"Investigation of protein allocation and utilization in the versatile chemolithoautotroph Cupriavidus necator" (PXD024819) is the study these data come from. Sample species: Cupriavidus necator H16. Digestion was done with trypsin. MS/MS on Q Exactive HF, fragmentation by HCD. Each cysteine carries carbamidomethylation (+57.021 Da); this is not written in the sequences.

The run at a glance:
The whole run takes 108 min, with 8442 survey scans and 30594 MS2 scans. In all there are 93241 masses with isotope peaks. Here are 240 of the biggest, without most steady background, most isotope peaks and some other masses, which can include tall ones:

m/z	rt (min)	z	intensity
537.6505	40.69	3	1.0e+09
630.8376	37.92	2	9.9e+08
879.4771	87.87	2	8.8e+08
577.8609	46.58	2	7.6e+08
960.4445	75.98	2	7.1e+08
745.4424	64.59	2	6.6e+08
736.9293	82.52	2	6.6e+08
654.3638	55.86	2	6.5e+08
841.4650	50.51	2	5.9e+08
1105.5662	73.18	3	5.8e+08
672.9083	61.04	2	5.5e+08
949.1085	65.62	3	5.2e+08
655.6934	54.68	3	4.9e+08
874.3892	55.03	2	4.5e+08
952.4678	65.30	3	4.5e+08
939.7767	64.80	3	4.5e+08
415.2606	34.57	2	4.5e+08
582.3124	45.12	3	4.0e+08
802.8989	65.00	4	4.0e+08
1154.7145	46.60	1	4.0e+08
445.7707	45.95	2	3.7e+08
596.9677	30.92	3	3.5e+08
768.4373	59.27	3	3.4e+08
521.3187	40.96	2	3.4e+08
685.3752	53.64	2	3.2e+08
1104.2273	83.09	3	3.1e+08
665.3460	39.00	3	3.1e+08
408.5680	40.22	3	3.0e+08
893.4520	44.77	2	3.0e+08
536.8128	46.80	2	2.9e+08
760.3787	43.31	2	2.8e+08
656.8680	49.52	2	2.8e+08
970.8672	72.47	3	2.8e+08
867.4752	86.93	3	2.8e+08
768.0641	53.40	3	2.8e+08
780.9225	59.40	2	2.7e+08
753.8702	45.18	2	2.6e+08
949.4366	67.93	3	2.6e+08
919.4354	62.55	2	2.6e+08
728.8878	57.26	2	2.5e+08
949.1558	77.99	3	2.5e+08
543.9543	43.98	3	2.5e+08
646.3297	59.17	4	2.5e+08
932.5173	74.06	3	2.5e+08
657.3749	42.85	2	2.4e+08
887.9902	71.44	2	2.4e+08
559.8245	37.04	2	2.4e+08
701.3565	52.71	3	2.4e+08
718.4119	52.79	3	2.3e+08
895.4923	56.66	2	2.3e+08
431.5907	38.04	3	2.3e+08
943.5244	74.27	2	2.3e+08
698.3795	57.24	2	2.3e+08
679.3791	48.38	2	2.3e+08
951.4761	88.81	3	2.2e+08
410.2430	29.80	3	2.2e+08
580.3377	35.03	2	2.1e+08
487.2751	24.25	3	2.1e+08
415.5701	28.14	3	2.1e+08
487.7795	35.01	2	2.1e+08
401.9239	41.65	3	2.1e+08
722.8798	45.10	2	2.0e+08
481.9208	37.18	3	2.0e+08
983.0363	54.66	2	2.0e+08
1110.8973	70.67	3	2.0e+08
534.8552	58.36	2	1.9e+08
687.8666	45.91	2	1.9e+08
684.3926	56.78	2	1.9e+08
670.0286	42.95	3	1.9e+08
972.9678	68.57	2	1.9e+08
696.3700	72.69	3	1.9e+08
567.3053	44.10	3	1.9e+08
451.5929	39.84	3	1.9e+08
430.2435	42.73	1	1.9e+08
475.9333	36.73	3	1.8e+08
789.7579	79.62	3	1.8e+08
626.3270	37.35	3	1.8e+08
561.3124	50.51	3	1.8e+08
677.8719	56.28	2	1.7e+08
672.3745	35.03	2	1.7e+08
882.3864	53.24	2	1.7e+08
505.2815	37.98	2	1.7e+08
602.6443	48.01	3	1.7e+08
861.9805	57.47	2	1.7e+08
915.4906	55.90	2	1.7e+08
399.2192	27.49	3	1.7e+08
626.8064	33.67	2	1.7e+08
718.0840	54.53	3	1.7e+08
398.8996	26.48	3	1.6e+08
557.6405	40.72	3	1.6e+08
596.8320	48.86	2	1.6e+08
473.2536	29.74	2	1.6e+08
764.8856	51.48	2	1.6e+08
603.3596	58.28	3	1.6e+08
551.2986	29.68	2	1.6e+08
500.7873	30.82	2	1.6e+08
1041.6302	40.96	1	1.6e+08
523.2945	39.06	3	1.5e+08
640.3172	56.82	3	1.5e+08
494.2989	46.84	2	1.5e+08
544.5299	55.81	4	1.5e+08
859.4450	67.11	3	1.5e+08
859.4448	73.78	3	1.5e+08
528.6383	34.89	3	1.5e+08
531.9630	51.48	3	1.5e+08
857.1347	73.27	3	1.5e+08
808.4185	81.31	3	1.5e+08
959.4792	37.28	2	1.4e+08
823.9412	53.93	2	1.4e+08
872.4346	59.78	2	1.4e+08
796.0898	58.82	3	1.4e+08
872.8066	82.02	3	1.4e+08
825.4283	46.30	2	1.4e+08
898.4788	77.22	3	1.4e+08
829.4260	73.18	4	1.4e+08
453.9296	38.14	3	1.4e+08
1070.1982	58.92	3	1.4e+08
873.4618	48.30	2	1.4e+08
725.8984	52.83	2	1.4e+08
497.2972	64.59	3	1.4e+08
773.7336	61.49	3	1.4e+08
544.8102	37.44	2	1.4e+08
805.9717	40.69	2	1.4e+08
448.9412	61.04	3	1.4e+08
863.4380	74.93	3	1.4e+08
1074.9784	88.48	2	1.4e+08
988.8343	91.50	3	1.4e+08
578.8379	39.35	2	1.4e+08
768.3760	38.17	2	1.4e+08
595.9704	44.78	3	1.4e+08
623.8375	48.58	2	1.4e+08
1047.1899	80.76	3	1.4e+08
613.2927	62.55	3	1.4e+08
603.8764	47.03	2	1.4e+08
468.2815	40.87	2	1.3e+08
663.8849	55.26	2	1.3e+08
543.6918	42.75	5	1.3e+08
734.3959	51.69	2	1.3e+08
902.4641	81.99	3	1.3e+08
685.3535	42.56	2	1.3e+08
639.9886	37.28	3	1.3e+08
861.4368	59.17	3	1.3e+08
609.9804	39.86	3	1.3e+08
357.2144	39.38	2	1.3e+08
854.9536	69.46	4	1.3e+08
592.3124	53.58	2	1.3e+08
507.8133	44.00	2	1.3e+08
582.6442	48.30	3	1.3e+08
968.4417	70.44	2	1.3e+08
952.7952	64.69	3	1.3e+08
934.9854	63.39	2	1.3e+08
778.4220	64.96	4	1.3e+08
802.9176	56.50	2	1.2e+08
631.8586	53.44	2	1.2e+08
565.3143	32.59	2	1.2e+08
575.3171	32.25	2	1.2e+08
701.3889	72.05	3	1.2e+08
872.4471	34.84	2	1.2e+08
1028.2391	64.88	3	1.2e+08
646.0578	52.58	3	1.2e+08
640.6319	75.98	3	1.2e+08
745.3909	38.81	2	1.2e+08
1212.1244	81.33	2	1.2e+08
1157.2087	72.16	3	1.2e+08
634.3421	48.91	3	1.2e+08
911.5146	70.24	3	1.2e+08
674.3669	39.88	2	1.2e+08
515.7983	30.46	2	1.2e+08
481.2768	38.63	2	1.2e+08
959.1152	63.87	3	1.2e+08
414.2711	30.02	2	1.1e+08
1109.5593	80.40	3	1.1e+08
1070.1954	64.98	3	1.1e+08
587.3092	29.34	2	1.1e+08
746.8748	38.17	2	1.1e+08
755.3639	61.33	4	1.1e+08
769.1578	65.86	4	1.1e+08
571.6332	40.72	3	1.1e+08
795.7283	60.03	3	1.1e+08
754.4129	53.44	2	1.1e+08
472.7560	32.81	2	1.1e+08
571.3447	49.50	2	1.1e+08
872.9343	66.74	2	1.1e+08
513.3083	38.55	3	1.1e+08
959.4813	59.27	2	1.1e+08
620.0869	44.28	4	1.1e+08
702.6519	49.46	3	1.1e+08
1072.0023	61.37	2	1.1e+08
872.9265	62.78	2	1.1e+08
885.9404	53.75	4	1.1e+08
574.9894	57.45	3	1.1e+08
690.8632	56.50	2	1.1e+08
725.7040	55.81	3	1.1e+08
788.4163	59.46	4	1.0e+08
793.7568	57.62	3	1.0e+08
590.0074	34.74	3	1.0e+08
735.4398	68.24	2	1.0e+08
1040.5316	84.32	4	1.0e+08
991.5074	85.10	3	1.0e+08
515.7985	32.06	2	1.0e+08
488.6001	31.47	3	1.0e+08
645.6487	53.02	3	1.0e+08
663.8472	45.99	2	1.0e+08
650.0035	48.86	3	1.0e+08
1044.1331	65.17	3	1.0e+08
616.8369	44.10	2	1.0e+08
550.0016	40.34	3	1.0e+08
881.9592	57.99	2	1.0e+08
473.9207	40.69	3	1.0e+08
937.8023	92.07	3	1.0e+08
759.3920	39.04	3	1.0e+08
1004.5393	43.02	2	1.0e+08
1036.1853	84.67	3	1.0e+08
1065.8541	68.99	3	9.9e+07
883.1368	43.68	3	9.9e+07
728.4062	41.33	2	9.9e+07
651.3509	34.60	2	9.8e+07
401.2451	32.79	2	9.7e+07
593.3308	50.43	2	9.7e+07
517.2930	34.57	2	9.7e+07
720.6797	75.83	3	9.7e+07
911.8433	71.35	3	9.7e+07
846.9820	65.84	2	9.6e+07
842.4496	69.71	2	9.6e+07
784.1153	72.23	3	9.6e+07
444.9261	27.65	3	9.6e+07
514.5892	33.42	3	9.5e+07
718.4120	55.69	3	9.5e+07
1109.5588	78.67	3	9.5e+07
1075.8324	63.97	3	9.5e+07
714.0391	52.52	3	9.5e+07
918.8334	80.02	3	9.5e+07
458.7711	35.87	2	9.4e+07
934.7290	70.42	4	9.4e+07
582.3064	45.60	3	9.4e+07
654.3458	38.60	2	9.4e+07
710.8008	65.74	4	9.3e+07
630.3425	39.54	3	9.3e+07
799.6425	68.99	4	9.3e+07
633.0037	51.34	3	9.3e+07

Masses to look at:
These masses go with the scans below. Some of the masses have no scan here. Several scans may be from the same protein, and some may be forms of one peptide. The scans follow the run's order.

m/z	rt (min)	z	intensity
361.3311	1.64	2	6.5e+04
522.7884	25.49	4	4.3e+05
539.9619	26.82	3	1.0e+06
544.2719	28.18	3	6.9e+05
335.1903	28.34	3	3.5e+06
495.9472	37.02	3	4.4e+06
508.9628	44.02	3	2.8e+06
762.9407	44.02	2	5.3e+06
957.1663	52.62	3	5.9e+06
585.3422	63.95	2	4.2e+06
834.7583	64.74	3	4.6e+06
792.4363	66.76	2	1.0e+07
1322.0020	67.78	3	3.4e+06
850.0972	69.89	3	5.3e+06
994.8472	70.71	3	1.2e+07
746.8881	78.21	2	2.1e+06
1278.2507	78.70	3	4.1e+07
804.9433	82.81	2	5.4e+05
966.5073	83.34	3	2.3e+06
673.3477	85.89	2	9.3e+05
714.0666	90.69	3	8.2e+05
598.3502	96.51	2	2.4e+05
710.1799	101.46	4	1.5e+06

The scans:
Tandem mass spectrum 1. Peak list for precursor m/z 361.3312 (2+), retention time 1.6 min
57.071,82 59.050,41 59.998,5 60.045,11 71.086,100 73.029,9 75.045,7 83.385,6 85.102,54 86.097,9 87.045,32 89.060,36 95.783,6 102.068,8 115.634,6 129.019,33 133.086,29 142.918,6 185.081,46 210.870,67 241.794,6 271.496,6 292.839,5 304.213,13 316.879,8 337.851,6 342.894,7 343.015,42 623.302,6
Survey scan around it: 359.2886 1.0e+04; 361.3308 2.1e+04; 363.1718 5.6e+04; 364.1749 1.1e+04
Peptide: no reliable match

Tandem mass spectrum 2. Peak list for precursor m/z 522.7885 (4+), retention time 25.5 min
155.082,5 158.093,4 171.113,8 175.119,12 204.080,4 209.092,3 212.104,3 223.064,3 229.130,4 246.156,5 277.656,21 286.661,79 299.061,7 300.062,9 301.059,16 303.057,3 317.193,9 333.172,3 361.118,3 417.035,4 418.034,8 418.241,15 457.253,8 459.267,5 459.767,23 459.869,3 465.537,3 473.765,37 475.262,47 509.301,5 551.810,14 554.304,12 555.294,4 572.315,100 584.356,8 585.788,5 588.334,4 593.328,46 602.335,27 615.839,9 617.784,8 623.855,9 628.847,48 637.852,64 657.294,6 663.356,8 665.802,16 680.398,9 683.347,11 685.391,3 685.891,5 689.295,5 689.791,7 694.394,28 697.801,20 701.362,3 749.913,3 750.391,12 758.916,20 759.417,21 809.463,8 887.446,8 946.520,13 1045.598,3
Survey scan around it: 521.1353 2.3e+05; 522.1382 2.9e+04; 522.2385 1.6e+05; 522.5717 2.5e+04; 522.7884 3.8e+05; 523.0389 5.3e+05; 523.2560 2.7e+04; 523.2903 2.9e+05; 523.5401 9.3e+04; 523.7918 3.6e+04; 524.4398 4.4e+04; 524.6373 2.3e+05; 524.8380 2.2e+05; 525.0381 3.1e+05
Peptide: VSQRIPAGHVGTALEPGTAAR (prob. 0.99)
From: Molybdopterin molybdenumtransferase (E6A55_11620, A0AAE6DG79)
Fragment ions: 572.315 y6, 286.661 y6^2, 637.852 b13^2, 628.847 b13-H2O^2, 475.262 y5, 593.328 b12-H2O^2, 473.765 b9^2, 694.394 b14^2, 602.335 b12^2, 277.656 y6-H2O^2, 759.417 b15^2 isotope, 758.916 b15^2, 418.241 y4, 551.810 b11^2, 946.520 b9, 175.119 y1, 554.304 y6-H2O, 683.347 y7-H2O, 317.193 y3, 457.253 y5-H2O, 809.463 b8, 584.356 b5, 155.082 PG internal, 246.156 y2, 685.891 b14-H2O^2 isotope, 555.294 y6-NH3, 158.093 y1-NH3, 229.130 y2-NH3, 1045.598 b10, 701.362 y7, 749.913 b15-H2O^2, 685.391 b14-H2O^2
Another precursor seems to contribute: AVCAEM[Oxidation]HSGFGNLR [z=3] - 171.113 b2, 459.267 y4, 663.356 y6, 750.391 y7, 887.446 y8

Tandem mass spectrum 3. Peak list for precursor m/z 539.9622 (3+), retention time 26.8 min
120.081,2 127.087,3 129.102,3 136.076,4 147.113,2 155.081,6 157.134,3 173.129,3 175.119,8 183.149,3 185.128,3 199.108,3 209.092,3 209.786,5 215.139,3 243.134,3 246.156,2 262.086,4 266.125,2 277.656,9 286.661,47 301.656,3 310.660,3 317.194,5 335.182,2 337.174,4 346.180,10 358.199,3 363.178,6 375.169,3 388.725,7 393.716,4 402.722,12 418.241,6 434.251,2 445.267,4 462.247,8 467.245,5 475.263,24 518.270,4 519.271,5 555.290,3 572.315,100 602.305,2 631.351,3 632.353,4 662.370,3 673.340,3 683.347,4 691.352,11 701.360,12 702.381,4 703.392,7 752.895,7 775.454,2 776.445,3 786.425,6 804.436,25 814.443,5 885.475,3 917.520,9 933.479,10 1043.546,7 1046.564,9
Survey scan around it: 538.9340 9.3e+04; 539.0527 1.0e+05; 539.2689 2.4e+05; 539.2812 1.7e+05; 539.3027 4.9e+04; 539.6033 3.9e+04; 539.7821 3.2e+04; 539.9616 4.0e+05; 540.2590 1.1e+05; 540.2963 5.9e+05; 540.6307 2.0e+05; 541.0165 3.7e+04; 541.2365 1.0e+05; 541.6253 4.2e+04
Relative to scan 2, the neutral mass is about 470.26 Da lighter. Recurring here: that scan's y1, y2, y3, y4, y5, y6, y6^2 and y7. Moved by the same mass, divided by the ion's charge: scan 2's b13^2 to 402.722 (b9^2 here).
Peptide: IPAGHVGTALEPGTAAR (prob. 0.99)
From: Molybdopterin molybdenumtransferase (E6A55_11620, A0AAE6DG79)
Fragment ions: 572.315 y6, 286.661 y6^2, 804.436 b9, 475.263 y5, 402.722 b9^2, 701.360 y7, 277.656 y6-H2O^2, 917.520 b10, 1046.564 b11, 175.119 y1, 462.247 PAGHV internal, 752.895 y16^2, 1043.546 y11, 418.241 y4, 786.425 b9-H2O, 155.081 PG internal, 363.178 PAGH internal, 317.194 y3, 519.271 PAGHVG internal, 814.443 y8, 683.347 y7-H2O, 393.716 b9-H2O^2, 632.353 b7, 555.290 y6-NH3, 776.445 a9, 157.134 AL-CO internal, 185.128 AL internal, 243.134 LE internal, 885.475 y9, 215.139 LE-CO internal, 183.149 a2, 358.199 b8-H2O^2, 127.087 PG-CO internal, 246.156 y2, 266.125 AGH internal

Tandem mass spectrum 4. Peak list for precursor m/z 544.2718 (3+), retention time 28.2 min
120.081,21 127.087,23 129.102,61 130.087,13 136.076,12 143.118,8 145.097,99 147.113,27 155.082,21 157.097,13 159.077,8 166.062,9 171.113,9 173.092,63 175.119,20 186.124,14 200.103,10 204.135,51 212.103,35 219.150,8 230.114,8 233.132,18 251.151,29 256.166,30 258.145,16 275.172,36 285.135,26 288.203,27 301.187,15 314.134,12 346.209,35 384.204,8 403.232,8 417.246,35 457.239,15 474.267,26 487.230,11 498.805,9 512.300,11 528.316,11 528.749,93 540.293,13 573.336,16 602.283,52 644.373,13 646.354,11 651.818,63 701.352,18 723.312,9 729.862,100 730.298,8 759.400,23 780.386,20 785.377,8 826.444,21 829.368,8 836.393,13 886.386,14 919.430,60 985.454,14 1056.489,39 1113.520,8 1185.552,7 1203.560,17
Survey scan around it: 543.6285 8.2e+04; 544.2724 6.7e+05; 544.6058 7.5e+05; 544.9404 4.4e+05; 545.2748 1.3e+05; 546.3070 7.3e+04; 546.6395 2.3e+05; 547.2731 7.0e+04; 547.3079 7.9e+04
Peptide: ATGVVFHCDAVQAAGK (prob. 0.99)
From: Cysteine desulfurase IscS (iscS, Q0K3Y3)
Fragment ions: 729.862 y14^2, 145.097 a2, 528.749 y10^2, 651.818 y12^2, 173.092 b2, 129.102 y1-H2O, 919.430 y9, 602.283 y11^2, 204.135 y2, 1056.489 y10, 275.172 y3, 212.103 b3-H2O, 346.209 y4, 256.166 GVV internal, 147.113 y1, 474.267 y5, 285.135 FH internal, 759.400 y8, 155.082 b2-H2O, 120.081 Imm-F, 780.386 y15^2, 701.352 y13^2, 1203.560 y11, 258.145 y3-NH3, 573.336 y6, 457.239 y5-NH3, 186.124 y2-H2O, 130.087 y1-NH3, 157.097 GV internal, 644.373 y7, 200.103 QA internal, 171.113 AV internal, 159.077 TG internal, 384.204 VFH internal, 143.118 AV-CO internal, 230.114 b3, 403.232 GVVF internal, 1185.552 y11-H2O

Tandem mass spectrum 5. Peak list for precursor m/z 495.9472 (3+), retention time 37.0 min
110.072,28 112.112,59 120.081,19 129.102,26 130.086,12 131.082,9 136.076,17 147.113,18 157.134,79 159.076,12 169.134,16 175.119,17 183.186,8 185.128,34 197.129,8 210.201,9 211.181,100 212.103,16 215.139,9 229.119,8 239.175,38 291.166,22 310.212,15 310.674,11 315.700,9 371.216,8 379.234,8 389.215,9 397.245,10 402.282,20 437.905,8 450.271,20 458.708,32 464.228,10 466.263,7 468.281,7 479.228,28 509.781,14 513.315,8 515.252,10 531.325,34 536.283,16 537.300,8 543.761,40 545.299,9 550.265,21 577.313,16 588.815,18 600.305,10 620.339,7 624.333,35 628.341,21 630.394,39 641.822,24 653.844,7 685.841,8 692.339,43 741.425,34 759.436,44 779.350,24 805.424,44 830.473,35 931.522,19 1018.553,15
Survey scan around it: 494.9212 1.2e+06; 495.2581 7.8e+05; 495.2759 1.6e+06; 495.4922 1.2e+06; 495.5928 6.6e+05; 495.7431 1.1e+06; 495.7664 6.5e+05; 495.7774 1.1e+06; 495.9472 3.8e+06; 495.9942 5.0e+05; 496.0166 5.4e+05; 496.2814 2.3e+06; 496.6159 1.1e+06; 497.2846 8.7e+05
Peptide: unknown

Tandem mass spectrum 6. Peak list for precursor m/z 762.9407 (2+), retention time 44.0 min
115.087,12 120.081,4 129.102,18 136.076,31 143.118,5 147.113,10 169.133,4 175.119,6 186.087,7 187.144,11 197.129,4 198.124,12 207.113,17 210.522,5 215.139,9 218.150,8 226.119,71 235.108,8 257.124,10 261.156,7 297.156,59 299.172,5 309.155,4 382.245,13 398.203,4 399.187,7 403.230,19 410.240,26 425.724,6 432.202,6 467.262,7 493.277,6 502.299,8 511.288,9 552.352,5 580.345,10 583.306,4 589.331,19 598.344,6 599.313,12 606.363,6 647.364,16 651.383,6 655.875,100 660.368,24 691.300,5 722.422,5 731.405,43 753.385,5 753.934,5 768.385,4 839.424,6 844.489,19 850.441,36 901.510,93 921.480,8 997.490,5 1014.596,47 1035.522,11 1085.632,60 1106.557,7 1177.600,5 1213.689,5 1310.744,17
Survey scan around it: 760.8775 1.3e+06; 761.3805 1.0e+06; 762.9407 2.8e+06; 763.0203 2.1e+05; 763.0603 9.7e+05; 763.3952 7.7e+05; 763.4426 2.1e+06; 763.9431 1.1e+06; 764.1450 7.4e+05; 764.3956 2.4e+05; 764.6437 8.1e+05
Peptide: LTPQALGLAASVGQAK (prob. 0.99)
From: Molybdopterin molybdenumtransferase (E6A55_11620, A0AAE6DG79)
Fragment ions: 655.875 y14^2, 901.510 y10, 226.119 PQ internal, 1085.632 y12, 297.156 PQA internal, 1014.596 y11, 731.405 y8, 410.240 PQAL internal, 660.368 y7, 844.489 y9, 589.331 y6, 403.230 y4, 129.102 y1-H2O, 1310.744 y14, 647.364 y14-NH3^2, 198.124 PQ-CO internal, 187.144 a2, 580.345 PQALGL internal, 257.124 GQA internal, 147.113 y1, 511.288 b5, 215.139 b2, 218.150 y2, 502.299 y5, 186.087 GQ internal, 467.262 PQALG internal, 598.344 y13-H2O^2, 606.363 b6-H2O, 493.277 b5-H2O, 1213.689 y13, 753.934 precursor-H2O^2, 398.203 TPQA internal, 197.129 b2-H2O

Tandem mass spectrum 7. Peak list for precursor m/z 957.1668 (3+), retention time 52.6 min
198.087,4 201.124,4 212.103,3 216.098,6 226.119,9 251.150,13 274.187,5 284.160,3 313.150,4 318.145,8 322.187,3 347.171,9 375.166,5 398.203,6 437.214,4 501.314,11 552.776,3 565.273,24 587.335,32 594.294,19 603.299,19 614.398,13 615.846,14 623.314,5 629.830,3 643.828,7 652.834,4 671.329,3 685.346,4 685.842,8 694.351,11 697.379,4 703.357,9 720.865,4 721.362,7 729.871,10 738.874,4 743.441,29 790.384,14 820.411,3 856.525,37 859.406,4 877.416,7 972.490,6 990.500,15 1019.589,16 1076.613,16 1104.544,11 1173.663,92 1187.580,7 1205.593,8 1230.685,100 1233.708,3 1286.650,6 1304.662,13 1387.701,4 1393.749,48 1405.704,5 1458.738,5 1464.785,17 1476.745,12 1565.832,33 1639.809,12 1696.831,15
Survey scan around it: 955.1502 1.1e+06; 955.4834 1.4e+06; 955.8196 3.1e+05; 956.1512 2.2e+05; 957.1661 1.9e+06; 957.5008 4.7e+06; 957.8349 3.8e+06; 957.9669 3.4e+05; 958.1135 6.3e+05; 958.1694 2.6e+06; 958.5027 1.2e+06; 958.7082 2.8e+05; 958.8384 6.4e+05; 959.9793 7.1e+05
Peptide: LHADQPQSLNTVTAYGPGYIEINLVR (prob. 0.99)
From: Uncharacterized conserved protein (H16_A2268, Q0K9F6)
Fragment ions: 1230.685 y11, 1173.663 y10, 1393.749 y12, 856.525 y7, 1565.832 y14, 587.335 y10^2, 743.441 y6, 565.273 b5, 594.294 b11-H2O^2, 603.299 b11^2, 1464.785 y13, 1076.613 y9, 1019.589 y8, 1696.831 b16, 990.500 b9, 615.846 y11^2, 790.384 b7, 614.398 y5, 1304.662 b12, 251.150 b2, 1476.745 b14, 1639.809 b15, 1104.544 b10, 694.351 b13-H2O^2, 501.314 y4, 729.871 b14-H2O^2, 703.357 b13^2, 226.119 QP internal, 1205.593 b11, 318.145 YGP internal, 877.416 b8, 1187.580 b11-H2O, 643.828 b12-H2O^2, 1286.650 b12-H2O, 972.490 b9-H2O, 216.098 QS internal, 274.187 y2, 1458.738 b14-H2O, 375.166 YGPG internal, 1405.704 b13, 697.379 y12^2, 201.124 SL internal, 437.214 b4, 313.150 PQS internal, 1387.701 b13-H2O, 198.087 QS-H2O internal, 738.874 b14^2, 859.406 b8-H2O, 652.834 b12^2, 552.776 b10^2, 322.187 b3, 820.411 b15^2, 212.103 GPG internal

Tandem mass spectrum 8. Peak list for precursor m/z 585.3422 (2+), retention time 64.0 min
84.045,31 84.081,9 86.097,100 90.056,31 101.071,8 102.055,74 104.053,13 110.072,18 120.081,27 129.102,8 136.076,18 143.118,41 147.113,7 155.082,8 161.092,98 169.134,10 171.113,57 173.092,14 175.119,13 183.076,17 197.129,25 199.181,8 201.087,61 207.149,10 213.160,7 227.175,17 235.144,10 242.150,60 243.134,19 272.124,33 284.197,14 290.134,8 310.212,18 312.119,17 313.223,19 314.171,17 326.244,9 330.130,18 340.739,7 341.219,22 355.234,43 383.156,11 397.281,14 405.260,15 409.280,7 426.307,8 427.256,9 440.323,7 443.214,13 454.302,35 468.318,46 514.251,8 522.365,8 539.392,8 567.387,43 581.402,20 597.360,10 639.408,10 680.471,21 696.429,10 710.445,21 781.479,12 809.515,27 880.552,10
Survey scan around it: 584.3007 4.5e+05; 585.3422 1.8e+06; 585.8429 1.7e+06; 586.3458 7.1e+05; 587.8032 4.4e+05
Peptide: VAAVLLLEAEAA (prob. 0.99)
From: Uncharacterized conserved protein (H16_A2268, Q0K9F6)
Fragment ions: 86.097 Imm-L/I, 161.092 y2, 102.055 Imm-E, 201.087 EA internal, 242.150 b3, 171.113 b2, 567.387 b6, 355.234 AAVL internal, 143.118 a2, 454.302 b5, 272.124 y3-H2O, 84.045 Imm-E-H2O, 90.056 y1, 809.515 b8, 341.219 b4, 680.471 b7, 243.134 LE internal, 313.223 a4, 330.130 EAE internal, 314.171 LEA internal, 227.175 LL internal, 312.119 EAE-H2O internal, 183.076 EA-H2O internal, 397.281 AVLL internal, 284.197 AVL internal, 173.092 EA-CO internal, 443.214 LEAE internal, 880.552 b9, 326.244 VLL internal, 427.256 LLEA internal, 426.307 a5, 539.392 a6, 290.134 y3, 199.181 LL-CO internal, 213.160 VL internal

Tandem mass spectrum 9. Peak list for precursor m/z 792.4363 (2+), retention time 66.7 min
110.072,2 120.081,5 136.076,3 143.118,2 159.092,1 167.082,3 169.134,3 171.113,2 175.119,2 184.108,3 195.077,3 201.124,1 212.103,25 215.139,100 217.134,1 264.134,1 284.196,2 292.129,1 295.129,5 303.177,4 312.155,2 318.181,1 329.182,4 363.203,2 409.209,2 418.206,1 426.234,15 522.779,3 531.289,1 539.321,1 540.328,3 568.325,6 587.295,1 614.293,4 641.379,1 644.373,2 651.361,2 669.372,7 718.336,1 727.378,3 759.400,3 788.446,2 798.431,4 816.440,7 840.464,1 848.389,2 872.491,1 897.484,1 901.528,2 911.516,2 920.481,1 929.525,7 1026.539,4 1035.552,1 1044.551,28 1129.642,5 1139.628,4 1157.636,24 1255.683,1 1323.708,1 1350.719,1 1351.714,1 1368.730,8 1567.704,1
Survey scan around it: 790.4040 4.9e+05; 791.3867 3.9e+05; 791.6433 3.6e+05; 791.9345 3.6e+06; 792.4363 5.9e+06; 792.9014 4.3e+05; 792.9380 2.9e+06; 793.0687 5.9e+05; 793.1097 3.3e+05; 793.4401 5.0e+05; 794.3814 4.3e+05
Peptide: FGLLHTFIDIPNPV as its M+1 isotope (prob. 0.99)
From: GTP cyclohydrolase 1 type 2 homolog (H16_A3400, Q0K6A3)
Fragment ions: 215.139 y2, 1044.551 b9, 212.103 PN internal, 1157.636 b10, 426.234 y4, 1368.730 b12, 929.525 b8, 669.372 b6, 816.440 b7, 568.325 b5, 1129.642 a10, 120.081 Imm-F, 1026.539 b9-H2O, 1139.628 b10-H2O, 329.182 y3, 798.431 b7-H2O, 184.108 PN-CO internal, 540.328 a5, 522.779 b9^2, 409.209 y4-NH3, 312.155 y3-NH3, 651.361 b6-H2O, 110.072 Imm-H, 284.196 GLL internal, 143.118 GL-CO internal, 911.516 b8-H2O, 788.446 a7, 901.528 a8, 171.113 GL internal, 318.181 b3, 1351.714 b12-NH3, 641.379 a6, 1350.719 b12-H2O, 539.321 y5

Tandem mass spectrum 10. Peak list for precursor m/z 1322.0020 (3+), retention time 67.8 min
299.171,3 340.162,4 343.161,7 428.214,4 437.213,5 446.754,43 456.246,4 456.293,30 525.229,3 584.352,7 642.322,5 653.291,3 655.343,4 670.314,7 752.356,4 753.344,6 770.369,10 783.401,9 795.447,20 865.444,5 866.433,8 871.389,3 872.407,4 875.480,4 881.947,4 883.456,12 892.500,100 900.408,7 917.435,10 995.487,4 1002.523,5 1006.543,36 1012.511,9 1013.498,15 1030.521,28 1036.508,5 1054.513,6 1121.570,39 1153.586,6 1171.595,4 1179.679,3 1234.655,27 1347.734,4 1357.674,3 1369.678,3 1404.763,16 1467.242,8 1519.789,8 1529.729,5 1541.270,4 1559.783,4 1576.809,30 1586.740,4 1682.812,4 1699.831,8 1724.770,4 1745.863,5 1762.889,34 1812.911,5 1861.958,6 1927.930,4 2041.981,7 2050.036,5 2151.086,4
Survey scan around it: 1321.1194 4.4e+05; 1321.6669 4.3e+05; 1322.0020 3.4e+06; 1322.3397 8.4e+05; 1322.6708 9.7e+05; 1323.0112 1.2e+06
Peptide: INAEGGLDLFPNQSSGVLTSTVWGDGLIDNPPNQPIAR as its M+1 isotope (prob. 0.99)
From: Molybdopterin molybdenumtransferase (E6A55_11620, A0AAE6DG79)
Fragment ions: 892.500 y8, 446.754 y8^2, 1121.570 y10, 1006.543 y9, 1762.889 y16, 456.293 y4, 1576.809 y15, 1030.521 b10, 1234.655 y11, 795.447 y7, 1404.763 y13, 1013.498 b10-NH3, 883.456 b9, 770.369 b8, 1012.511 b10-H2O, 1699.831 b17, 866.433 b9-NH3, 1519.789 y14, 1467.242 y28^2, 584.352 y5, 343.161 IDN internal, 1861.958 y17, 753.344 b8-NH3, 437.213 PPNQ internal, 865.444 b9-H2O, 1002.523 a10, 1812.911 b18, 2050.036 y19, 1745.863 y16-NH3, 752.356 b8-H2O, 881.947 y16^2, 2151.086 y20, 875.480 y8-NH3, 340.162 PNQ internal, 1682.812 b17-NH3, 1347.734 y12, 456.246 LIDN internal, 1559.783 y15-NH3, 428.214 b4, 655.343 b7, 1369.678 b13, 525.229 b6-NH3, 299.171 b3

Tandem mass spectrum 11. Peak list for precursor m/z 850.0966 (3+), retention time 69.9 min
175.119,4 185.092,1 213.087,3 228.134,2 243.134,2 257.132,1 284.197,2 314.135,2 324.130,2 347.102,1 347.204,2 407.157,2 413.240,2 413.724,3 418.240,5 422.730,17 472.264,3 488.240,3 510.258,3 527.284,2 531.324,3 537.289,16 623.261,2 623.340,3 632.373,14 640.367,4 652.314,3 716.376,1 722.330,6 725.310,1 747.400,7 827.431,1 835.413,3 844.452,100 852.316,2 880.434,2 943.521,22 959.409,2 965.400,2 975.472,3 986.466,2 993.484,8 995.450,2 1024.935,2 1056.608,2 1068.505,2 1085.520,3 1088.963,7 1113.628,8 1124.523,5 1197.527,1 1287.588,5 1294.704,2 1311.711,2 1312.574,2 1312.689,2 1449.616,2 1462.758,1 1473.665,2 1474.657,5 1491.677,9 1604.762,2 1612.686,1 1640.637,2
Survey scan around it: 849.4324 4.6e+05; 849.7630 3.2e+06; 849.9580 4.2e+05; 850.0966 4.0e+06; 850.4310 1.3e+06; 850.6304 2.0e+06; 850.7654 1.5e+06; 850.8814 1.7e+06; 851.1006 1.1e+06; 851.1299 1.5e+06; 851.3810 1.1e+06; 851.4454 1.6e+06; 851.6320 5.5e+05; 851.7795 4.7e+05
Peptide: GLLENLGCEVSDFGIVPDTLAATR as its M+1 isotope (prob. 0.99)
From: Molybdopterin molybdenumtransferase (E6A55_11620, A0AAE6DG79)
Fragment ions: 844.452 y8, 943.521 y9, 422.730 y8^2, 632.373 y6, 1491.677 b14, 1113.628 y11, 747.400 y7, 1287.588 b12, 418.240 y4, 1474.657 b14-NH3, 640.367 b6, 175.119 y1, 472.264 y9^2, 213.087 PD internal, 413.724 y8-H2O^2, 623.340 b6-NH3, 1085.520 b10, 510.258 b5-NH3, 531.324 y5, 314.135 PDT internal, 986.466 b9, 1056.608 y10, 284.197 b3, 1604.762 b15, 1473.665 b14-H2O, 243.134 LE internal, 413.240 b4, 1068.505 b10-NH3, 347.204 y3, 228.134 NL internal, 407.157 SDFG internal, 527.284 b5, 1462.758 y14, 347.102 GCE internal, 827.431 y8-NH3, 185.092 PD-CO internal

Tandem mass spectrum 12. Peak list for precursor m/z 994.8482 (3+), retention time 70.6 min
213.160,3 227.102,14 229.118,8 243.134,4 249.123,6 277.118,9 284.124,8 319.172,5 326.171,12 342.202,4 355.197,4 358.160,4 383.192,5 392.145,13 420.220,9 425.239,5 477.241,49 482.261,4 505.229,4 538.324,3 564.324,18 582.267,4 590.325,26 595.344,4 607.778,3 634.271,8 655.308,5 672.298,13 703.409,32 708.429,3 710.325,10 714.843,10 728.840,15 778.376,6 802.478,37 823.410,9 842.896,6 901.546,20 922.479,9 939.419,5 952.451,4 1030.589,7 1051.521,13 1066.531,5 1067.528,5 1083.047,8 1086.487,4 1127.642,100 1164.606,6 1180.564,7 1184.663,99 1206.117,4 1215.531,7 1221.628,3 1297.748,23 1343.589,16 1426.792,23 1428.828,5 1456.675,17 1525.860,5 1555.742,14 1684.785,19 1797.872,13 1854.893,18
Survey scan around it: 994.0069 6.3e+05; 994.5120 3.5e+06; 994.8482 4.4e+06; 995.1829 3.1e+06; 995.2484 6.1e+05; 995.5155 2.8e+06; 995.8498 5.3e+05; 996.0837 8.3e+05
Peptide: FEDLEPAHFEQLVELGPEVVLLGTGSR as its M+1 isotope (prob. 0.99)
From: Uncharacterized conserved protein (H16_A2268, Q0K9F6)
Fragment ions: 1127.642 y11, 1184.663 y12, 477.241 y5, 802.478 y8, 703.409 y7, 590.325 y6, 1297.748 y13, 1426.792 y14, 901.546 y9, 1684.785 b14, 1854.893 b16, 564.324 y11^2, 1456.675 b12, 1343.589 b11, 728.840 b12^2, 1555.742 b13, 227.102 EP internal, 672.298 b11^2, 392.145 b3, 1797.872 b15, 326.171 PEV internal, 710.325 PAHFEQ internal, 420.220 y4, 277.118 b2, 284.124 GPE internal, 229.118 DL internal, 634.271 b5, 1215.531 b10, 1030.589 y10, 778.376 b13^2, 842.896 b14^2, 249.123 a2, 319.172 y3, 939.419 b8, 425.239 PEVV internal, 383.192 GPEV internal, 1525.860 y15, 358.160 EDL internal, 505.229 b4, 1086.487 b9, 342.202 LVE internal, 582.267 PAHFE internal, 243.134 LE internal, 538.324 PEVVL internal, 213.160 LV internal

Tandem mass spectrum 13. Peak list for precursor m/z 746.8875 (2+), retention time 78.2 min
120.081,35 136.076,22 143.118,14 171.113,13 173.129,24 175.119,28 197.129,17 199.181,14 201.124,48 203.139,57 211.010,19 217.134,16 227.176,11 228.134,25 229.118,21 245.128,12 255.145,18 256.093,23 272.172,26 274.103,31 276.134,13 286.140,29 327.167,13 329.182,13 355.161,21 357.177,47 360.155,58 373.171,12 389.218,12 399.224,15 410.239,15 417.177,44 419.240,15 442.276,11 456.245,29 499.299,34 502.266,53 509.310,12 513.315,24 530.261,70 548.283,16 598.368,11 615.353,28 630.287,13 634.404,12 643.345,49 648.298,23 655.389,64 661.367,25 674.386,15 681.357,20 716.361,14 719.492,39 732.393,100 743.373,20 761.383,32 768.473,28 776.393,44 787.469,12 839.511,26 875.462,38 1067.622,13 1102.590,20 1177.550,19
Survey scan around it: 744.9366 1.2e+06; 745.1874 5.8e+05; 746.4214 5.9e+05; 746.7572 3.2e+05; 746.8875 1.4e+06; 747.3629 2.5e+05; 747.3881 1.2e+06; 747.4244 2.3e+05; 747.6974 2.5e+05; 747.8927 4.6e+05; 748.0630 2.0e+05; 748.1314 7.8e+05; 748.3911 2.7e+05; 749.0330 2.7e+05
Peptide: GDTVQFIPFDGLLA (prob. 0.90)
From: Molybdopterin molybdenumtransferase (E6A55_11620, A0AAE6DG79)
Fragment ions: 732.393 y7, 530.261 PFDGL internal, 360.155 PFD internal, 203.139 y2, 643.345 PFDGLL internal, 417.177 PFDG internal, 120.081 Imm-F, 761.383 b7, 274.103 b3, 286.140 DGL internal, 256.093 b3-H2O, 648.298 b6, 355.161 b4-H2O, 1102.590 y10-H2O, 743.373 b7-H2O, 1177.550 b11, 399.224 DGLL internal, 329.182 TVQ internal, 630.287 b6-H2O, 389.218 QFI internal, 373.171 b4

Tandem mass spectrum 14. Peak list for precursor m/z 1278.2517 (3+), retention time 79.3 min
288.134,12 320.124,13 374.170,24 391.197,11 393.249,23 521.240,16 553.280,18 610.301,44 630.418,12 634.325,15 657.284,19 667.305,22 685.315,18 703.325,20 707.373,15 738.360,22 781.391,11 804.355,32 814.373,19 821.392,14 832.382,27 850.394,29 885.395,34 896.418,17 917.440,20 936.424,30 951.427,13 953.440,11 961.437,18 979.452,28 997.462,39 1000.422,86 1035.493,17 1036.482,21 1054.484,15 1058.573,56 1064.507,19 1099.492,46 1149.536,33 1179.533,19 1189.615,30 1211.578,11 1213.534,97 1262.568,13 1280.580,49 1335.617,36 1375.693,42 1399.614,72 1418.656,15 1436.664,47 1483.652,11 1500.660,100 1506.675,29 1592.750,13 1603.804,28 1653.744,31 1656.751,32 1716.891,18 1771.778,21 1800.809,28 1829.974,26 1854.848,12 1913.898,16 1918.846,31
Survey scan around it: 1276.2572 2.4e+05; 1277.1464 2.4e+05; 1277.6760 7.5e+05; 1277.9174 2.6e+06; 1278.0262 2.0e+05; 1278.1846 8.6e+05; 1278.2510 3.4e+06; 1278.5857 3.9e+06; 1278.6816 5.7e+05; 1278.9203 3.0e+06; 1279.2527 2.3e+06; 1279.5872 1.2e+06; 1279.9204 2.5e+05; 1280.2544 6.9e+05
Peptide: none found
Seems to contain ions of: STGLGDTAFFGPEPEFFIFDGVTWNVDM[Oxidation]QGCFVK [z=3] - 393.249 y3, 553.280 y4, 610.301 y5, 703.325 b8, 738.360 y6, 850.394 b9, 885.395 y7, 997.462 b10, 1000.422 y8, 1054.484 b11, 1099.492 y9, 1213.534 y10, 1280.580 b13, 1399.614 y11, 1500.660 y12, 1506.675 b15, 1653.744 b16, 1656.751 y14, 1771.778 y15, 1800.809 b17, 1913.898 b18, 1918.846 y16

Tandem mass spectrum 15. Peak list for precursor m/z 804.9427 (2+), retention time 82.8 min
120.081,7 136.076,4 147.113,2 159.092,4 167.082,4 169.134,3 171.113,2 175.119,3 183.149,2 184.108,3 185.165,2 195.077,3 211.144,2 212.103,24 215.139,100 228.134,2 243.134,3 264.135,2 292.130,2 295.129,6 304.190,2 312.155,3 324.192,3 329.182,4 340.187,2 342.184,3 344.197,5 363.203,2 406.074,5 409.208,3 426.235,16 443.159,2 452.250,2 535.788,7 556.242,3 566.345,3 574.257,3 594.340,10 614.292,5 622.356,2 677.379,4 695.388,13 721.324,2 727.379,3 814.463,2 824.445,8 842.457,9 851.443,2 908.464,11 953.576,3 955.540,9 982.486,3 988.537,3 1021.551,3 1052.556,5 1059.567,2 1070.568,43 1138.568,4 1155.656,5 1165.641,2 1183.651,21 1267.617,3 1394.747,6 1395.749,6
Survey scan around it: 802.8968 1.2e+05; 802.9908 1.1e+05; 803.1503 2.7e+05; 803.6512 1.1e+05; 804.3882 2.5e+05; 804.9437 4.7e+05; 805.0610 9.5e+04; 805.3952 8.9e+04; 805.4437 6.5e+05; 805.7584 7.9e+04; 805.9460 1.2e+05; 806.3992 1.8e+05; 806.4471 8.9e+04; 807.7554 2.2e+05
Peptide: [Delta:H(2)C(2)]-FGLLHTFIDIPNPV (prob. 0.85) or anything else (prob. 0.15)
From: GTP cyclohydrolase 1 type 2 homolog (H16_A3400, Q0K6A3)
Fragment ions: 215.139 y2, 1070.568 b9, 212.103 PN internal, 1183.651 b10, 426.235 y4, 695.388 b6, 594.340 b5, 955.540 b8, 842.457 b7, 824.445 b7-H2O, 120.081 Imm-F, 535.788 b9^2, 1395.749 b12 isotope, 1394.747 b12, 344.197 b3, 1052.556 b9-H2O, 1155.656 a10, 329.182 y3, 677.379 b6-H2O, 566.345 a5, 184.108 PN-CO internal, 409.208 y4-NH3, 312.155 y3-NH3, 183.149 IP-CO internal, 1165.641 b10-H2O, 211.144 IP internal, 171.113 GL internal, 814.463 a7

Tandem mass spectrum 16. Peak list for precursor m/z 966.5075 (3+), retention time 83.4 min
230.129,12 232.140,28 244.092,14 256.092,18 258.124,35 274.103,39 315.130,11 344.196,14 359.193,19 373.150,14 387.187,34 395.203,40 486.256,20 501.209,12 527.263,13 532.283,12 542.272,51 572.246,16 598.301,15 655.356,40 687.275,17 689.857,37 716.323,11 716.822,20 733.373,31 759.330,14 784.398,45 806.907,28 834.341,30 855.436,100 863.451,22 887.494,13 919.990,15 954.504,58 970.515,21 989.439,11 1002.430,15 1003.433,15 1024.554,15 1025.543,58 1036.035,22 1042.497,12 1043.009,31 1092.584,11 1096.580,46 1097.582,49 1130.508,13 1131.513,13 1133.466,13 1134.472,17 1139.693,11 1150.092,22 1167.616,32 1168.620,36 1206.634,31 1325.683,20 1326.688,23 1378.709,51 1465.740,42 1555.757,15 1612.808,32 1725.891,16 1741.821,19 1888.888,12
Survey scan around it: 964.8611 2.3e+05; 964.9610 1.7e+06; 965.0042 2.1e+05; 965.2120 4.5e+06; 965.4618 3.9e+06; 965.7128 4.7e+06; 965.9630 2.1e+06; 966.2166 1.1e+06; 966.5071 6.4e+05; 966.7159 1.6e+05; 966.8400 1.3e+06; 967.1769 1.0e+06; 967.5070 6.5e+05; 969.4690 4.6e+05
Peptide: ASDLVLDLMTLLFSPEQHEILAQGTR (prob. 0.99)
From: 2,5-dihydroxypyridine 5,6-dioxygenase (H16_A0925, Q0KD50)
Fragment ions: 1378.709 y12, 1465.740 y13, 274.103 b3, 689.857 y12^2, 387.187 b4, 1612.808 y14, 733.373 y13^2, 1206.634 y21^2, 806.907 y14^2, 1150.092 y20^2, 863.451 y15^2, 1036.035 y18^2, 970.515 y17^2, 486.256 b5, 359.193 a4, 256.092 b3-H2O, 1725.891 y15, 919.990 y16^2, 1024.554 y9, 887.494 y8, 532.283 y5, 1092.584 y19^2

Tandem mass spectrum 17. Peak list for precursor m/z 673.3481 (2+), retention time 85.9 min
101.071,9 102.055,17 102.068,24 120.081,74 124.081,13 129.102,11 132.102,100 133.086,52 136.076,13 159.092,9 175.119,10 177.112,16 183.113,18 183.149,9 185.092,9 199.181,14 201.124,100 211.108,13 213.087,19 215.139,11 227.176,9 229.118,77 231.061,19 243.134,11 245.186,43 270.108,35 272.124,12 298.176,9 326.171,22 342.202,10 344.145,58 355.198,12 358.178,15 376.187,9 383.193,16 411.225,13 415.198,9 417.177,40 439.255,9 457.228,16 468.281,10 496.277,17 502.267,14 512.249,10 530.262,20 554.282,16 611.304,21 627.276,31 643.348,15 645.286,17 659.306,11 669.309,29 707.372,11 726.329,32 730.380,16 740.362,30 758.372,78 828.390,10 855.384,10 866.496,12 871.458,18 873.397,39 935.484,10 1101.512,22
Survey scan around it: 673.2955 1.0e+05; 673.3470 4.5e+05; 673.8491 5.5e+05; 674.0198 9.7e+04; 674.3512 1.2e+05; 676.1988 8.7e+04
Peptide: EVFGPDLLDDLL (prob. 0.99)
From: nitric oxide dioxygenase (hmp2, Q0K5X9)
Fragment ions: 132.102 y1, 201.124 a2, 758.372 b7, 229.118 b2, 120.081 Imm-F, 344.145 LDD internal, 245.186 y2, 417.177 FGPD internal, 270.108 GPD internal, 627.276 b6-H2O, 740.362 b7-H2O, 669.309 PDLLDD internal, 326.171 PDL internal, 1101.512 b10, 530.262 b5, 213.087 PD internal, 231.061 DD internal, 871.458 b8, 645.286 b6, 102.055 a1, 457.228 y4-H2O, 383.193 GPDL internal, 730.380 a7, 554.282 PDLLD internal, 358.178 b3-H2O, 502.267 a5, 211.108 b2-H2O, 512.249 b5-H2O, 342.202 y3-H2O, 439.255 PDLL internal, 415.198 b4-H2O, 376.187 b3, 185.092 PD-CO internal, 227.176 y2-H2O

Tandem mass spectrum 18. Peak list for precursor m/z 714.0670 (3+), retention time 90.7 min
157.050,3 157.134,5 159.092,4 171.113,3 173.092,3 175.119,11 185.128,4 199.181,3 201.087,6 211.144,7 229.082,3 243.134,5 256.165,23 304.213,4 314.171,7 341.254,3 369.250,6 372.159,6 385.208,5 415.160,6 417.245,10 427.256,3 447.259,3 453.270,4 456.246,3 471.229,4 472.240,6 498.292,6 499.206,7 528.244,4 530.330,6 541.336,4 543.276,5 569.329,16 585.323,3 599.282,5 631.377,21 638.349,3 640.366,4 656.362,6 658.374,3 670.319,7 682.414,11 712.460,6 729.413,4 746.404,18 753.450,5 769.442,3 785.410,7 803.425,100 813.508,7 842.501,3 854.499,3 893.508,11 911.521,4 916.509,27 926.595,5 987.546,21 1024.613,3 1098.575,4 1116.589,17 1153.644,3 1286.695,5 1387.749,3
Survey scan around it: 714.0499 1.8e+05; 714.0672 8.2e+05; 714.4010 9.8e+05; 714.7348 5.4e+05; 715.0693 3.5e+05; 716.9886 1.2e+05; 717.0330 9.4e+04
Peptide: AALLEAIATGIEALGDTLIER (prob. 0.99)
From: 2,5-dioxovalerate dehydrogenase (H16_B0130, Q0K4Y8)
Fragment ions: 803.425 y7, 916.509 y8, 256.165 b3, 631.377 y5, 987.546 y9, 746.404 y6, 1116.589 y10, 569.329 b6, 893.508 b10-H2O, 682.414 b7, 175.119 y1, 417.245 y3, 314.171 LEA internal, 785.410 y7-H2O, 498.292 b5, 201.087 EA internal, 530.330 y4, 369.250 b4, 157.134 AL-CO internal, 243.134 LE internal, 753.450 b8, 1286.695 y12, 385.208 EAIA internal, 911.521 b10, 185.128 AL internal, 541.336 a6, 1098.575 y10-H2O, 427.256 ALLE internal, 1153.644 b12, 341.254 a4, 171.113 GI internal, 1387.749 y13, 854.499 b9, 173.092 AT internal

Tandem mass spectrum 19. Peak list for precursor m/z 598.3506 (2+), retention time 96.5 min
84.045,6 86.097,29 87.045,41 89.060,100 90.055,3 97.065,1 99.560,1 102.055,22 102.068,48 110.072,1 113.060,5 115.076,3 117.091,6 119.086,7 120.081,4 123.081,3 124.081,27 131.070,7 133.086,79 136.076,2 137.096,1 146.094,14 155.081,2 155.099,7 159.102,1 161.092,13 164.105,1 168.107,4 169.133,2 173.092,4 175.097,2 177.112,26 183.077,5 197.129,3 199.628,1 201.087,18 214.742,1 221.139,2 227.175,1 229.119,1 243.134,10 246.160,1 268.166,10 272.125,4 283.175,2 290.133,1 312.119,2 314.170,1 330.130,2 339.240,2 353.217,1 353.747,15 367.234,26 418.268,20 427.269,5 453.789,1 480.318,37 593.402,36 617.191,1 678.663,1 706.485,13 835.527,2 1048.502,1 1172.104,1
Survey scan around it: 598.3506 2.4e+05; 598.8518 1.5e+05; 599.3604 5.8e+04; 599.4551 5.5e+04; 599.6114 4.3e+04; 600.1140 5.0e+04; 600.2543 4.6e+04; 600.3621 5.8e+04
Compared with scan 8, the neutral mass is about 26.02 Da heavier. The peaks in common include scan 8's y1, y2 and y3. Moved by the same mass: that scan's b2 to 197.129, b3 to 268.166, b4 to 367.234, b5 to 480.318, b6 to 593.402.
Peptide: [Delta:H(2)C(2)]-VAAVLLLEAEAA (prob. 0.85) or anything else (prob. 0.15)
From: Uncharacterized conserved protein (H16_A2268, Q0K9F6)
Fragment ions: 480.318 b5, 593.402 b6, 86.097 Imm-L/I, 367.234 b4, 102.055 Imm-E, 706.485 b7, 161.092 y2, 268.166 b3, 84.045 Imm-E-H2O, 272.125 y3-H2O, 197.129 b2, 90.055 y1, 169.133 a2, 312.119 EAE-H2O internal, 835.527 b8, 330.130 EAE internal, 339.240 a4, 314.170 LEA internal, 290.133 y3

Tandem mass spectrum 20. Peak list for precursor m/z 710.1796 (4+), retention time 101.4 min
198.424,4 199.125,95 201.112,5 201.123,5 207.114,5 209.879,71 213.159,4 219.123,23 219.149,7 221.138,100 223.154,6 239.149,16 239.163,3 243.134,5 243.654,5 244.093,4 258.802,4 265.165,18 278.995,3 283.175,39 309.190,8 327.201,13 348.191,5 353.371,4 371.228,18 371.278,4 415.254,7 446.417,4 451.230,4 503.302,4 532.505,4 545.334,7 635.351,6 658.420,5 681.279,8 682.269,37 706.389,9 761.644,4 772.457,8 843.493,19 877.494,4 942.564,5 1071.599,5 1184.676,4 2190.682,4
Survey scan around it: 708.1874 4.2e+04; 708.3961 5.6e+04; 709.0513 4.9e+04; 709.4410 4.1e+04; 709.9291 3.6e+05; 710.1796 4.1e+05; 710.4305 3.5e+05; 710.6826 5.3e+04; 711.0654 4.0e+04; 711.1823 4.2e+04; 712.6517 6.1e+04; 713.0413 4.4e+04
Peptide: unassigned

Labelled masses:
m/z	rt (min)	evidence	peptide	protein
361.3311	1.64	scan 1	unlabelled	-
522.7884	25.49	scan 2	VSQRIPAGHVGTALEPGTAAR	Molybdopterin molybdenumtransferase (A0AAE6DG79)
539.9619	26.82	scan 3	IPAGHVGTALEPGTAAR	Molybdopterin molybdenumtransferase (A0AAE6DG79)
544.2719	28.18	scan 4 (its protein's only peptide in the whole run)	ATGVVFHCDAVQAAGK	iscS (rests on one peptide)
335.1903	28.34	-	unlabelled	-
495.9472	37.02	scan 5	unlabelled	-
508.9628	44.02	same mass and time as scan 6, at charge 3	LTPQALGLAASVGQAK	Molybdopterin molybdenumtransferase (A0AAE6DG79)
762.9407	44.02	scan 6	LTPQALGLAASVGQAK	Molybdopterin molybdenumtransferase (A0AAE6DG79)
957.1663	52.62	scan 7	LHADQPQSLNTVTAYGPGYIEINLVR	Uncharacterized conserved protein (Q0K9F6)
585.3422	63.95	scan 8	VAAVLLLEAEAA	Uncharacterized conserved protein (Q0K9F6)
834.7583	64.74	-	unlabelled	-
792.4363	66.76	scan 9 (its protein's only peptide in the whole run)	FGLLHTFIDIPNPV as its M+1 isotope	GTP cyclohydrolase 1 type 2 homolog (Q0K6A3) (rests on one peptide)
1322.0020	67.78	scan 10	INAEGGLDLFPNQSSGVLTSTVWGDGLIDNPPNQPIAR as its M+1 isotope	Molybdopterin molybdenumtransferase (A0AAE6DG79)
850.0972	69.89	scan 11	GLLENLGCEVSDFGIVPDTLAATR as its M+1 isotope	Molybdopterin molybdenumtransferase (A0AAE6DG79)
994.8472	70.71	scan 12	FEDLEPAHFEQLVELGPEVVLLGTGSR as its M+1 isotope	Uncharacterized conserved protein (Q0K9F6)
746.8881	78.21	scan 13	GDTVQFIPFDGLLA	Molybdopterin molybdenumtransferase (A0AAE6DG79)
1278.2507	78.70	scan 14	unlabelled	-
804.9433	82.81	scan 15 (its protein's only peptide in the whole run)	[Delta:H(2)C(2)]-FGLLHTFIDIPNPV	GTP cyclohydrolase 1 type 2 homolog (Q0K6A3) (rests on one peptide)
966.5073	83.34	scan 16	ASDLVLDLMTLLFSPEQHEILAQGTR	2,5-dihydroxypyridine 5,6-dioxygenase (Q0KD50)
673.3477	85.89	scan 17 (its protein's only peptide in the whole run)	EVFGPDLLDDLL	hmp2 (rests on one peptide)
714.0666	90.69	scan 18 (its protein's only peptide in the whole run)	AALLEAIATGIEALGDTLIER	2,5-dioxovalerate dehydrogenase (Q0K4Y8) (rests on one peptide)
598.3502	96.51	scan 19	[Delta:H(2)C(2)]-VAAVLLLEAEAA	Uncharacterized conserved protein (Q0K9F6)
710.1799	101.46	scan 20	unlabelled	-

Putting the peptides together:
- Scans 2, 3, 6, 10, 11 and 13: 6 peptides of Molybdopterin molybdenumtransferase (E6A55_11620, A0AAE6DG79). These scans cover residues 82-102, 161-176, 216-239 and 361-412 of its 412 residues.
- Scans 7, 8, 12 and 19: 3 peptides of Uncharacterized conserved protein (H16_A2268, Q0K9F6). These scans cover residues 3-28, 49-75 and 116-127 of its 127 residues.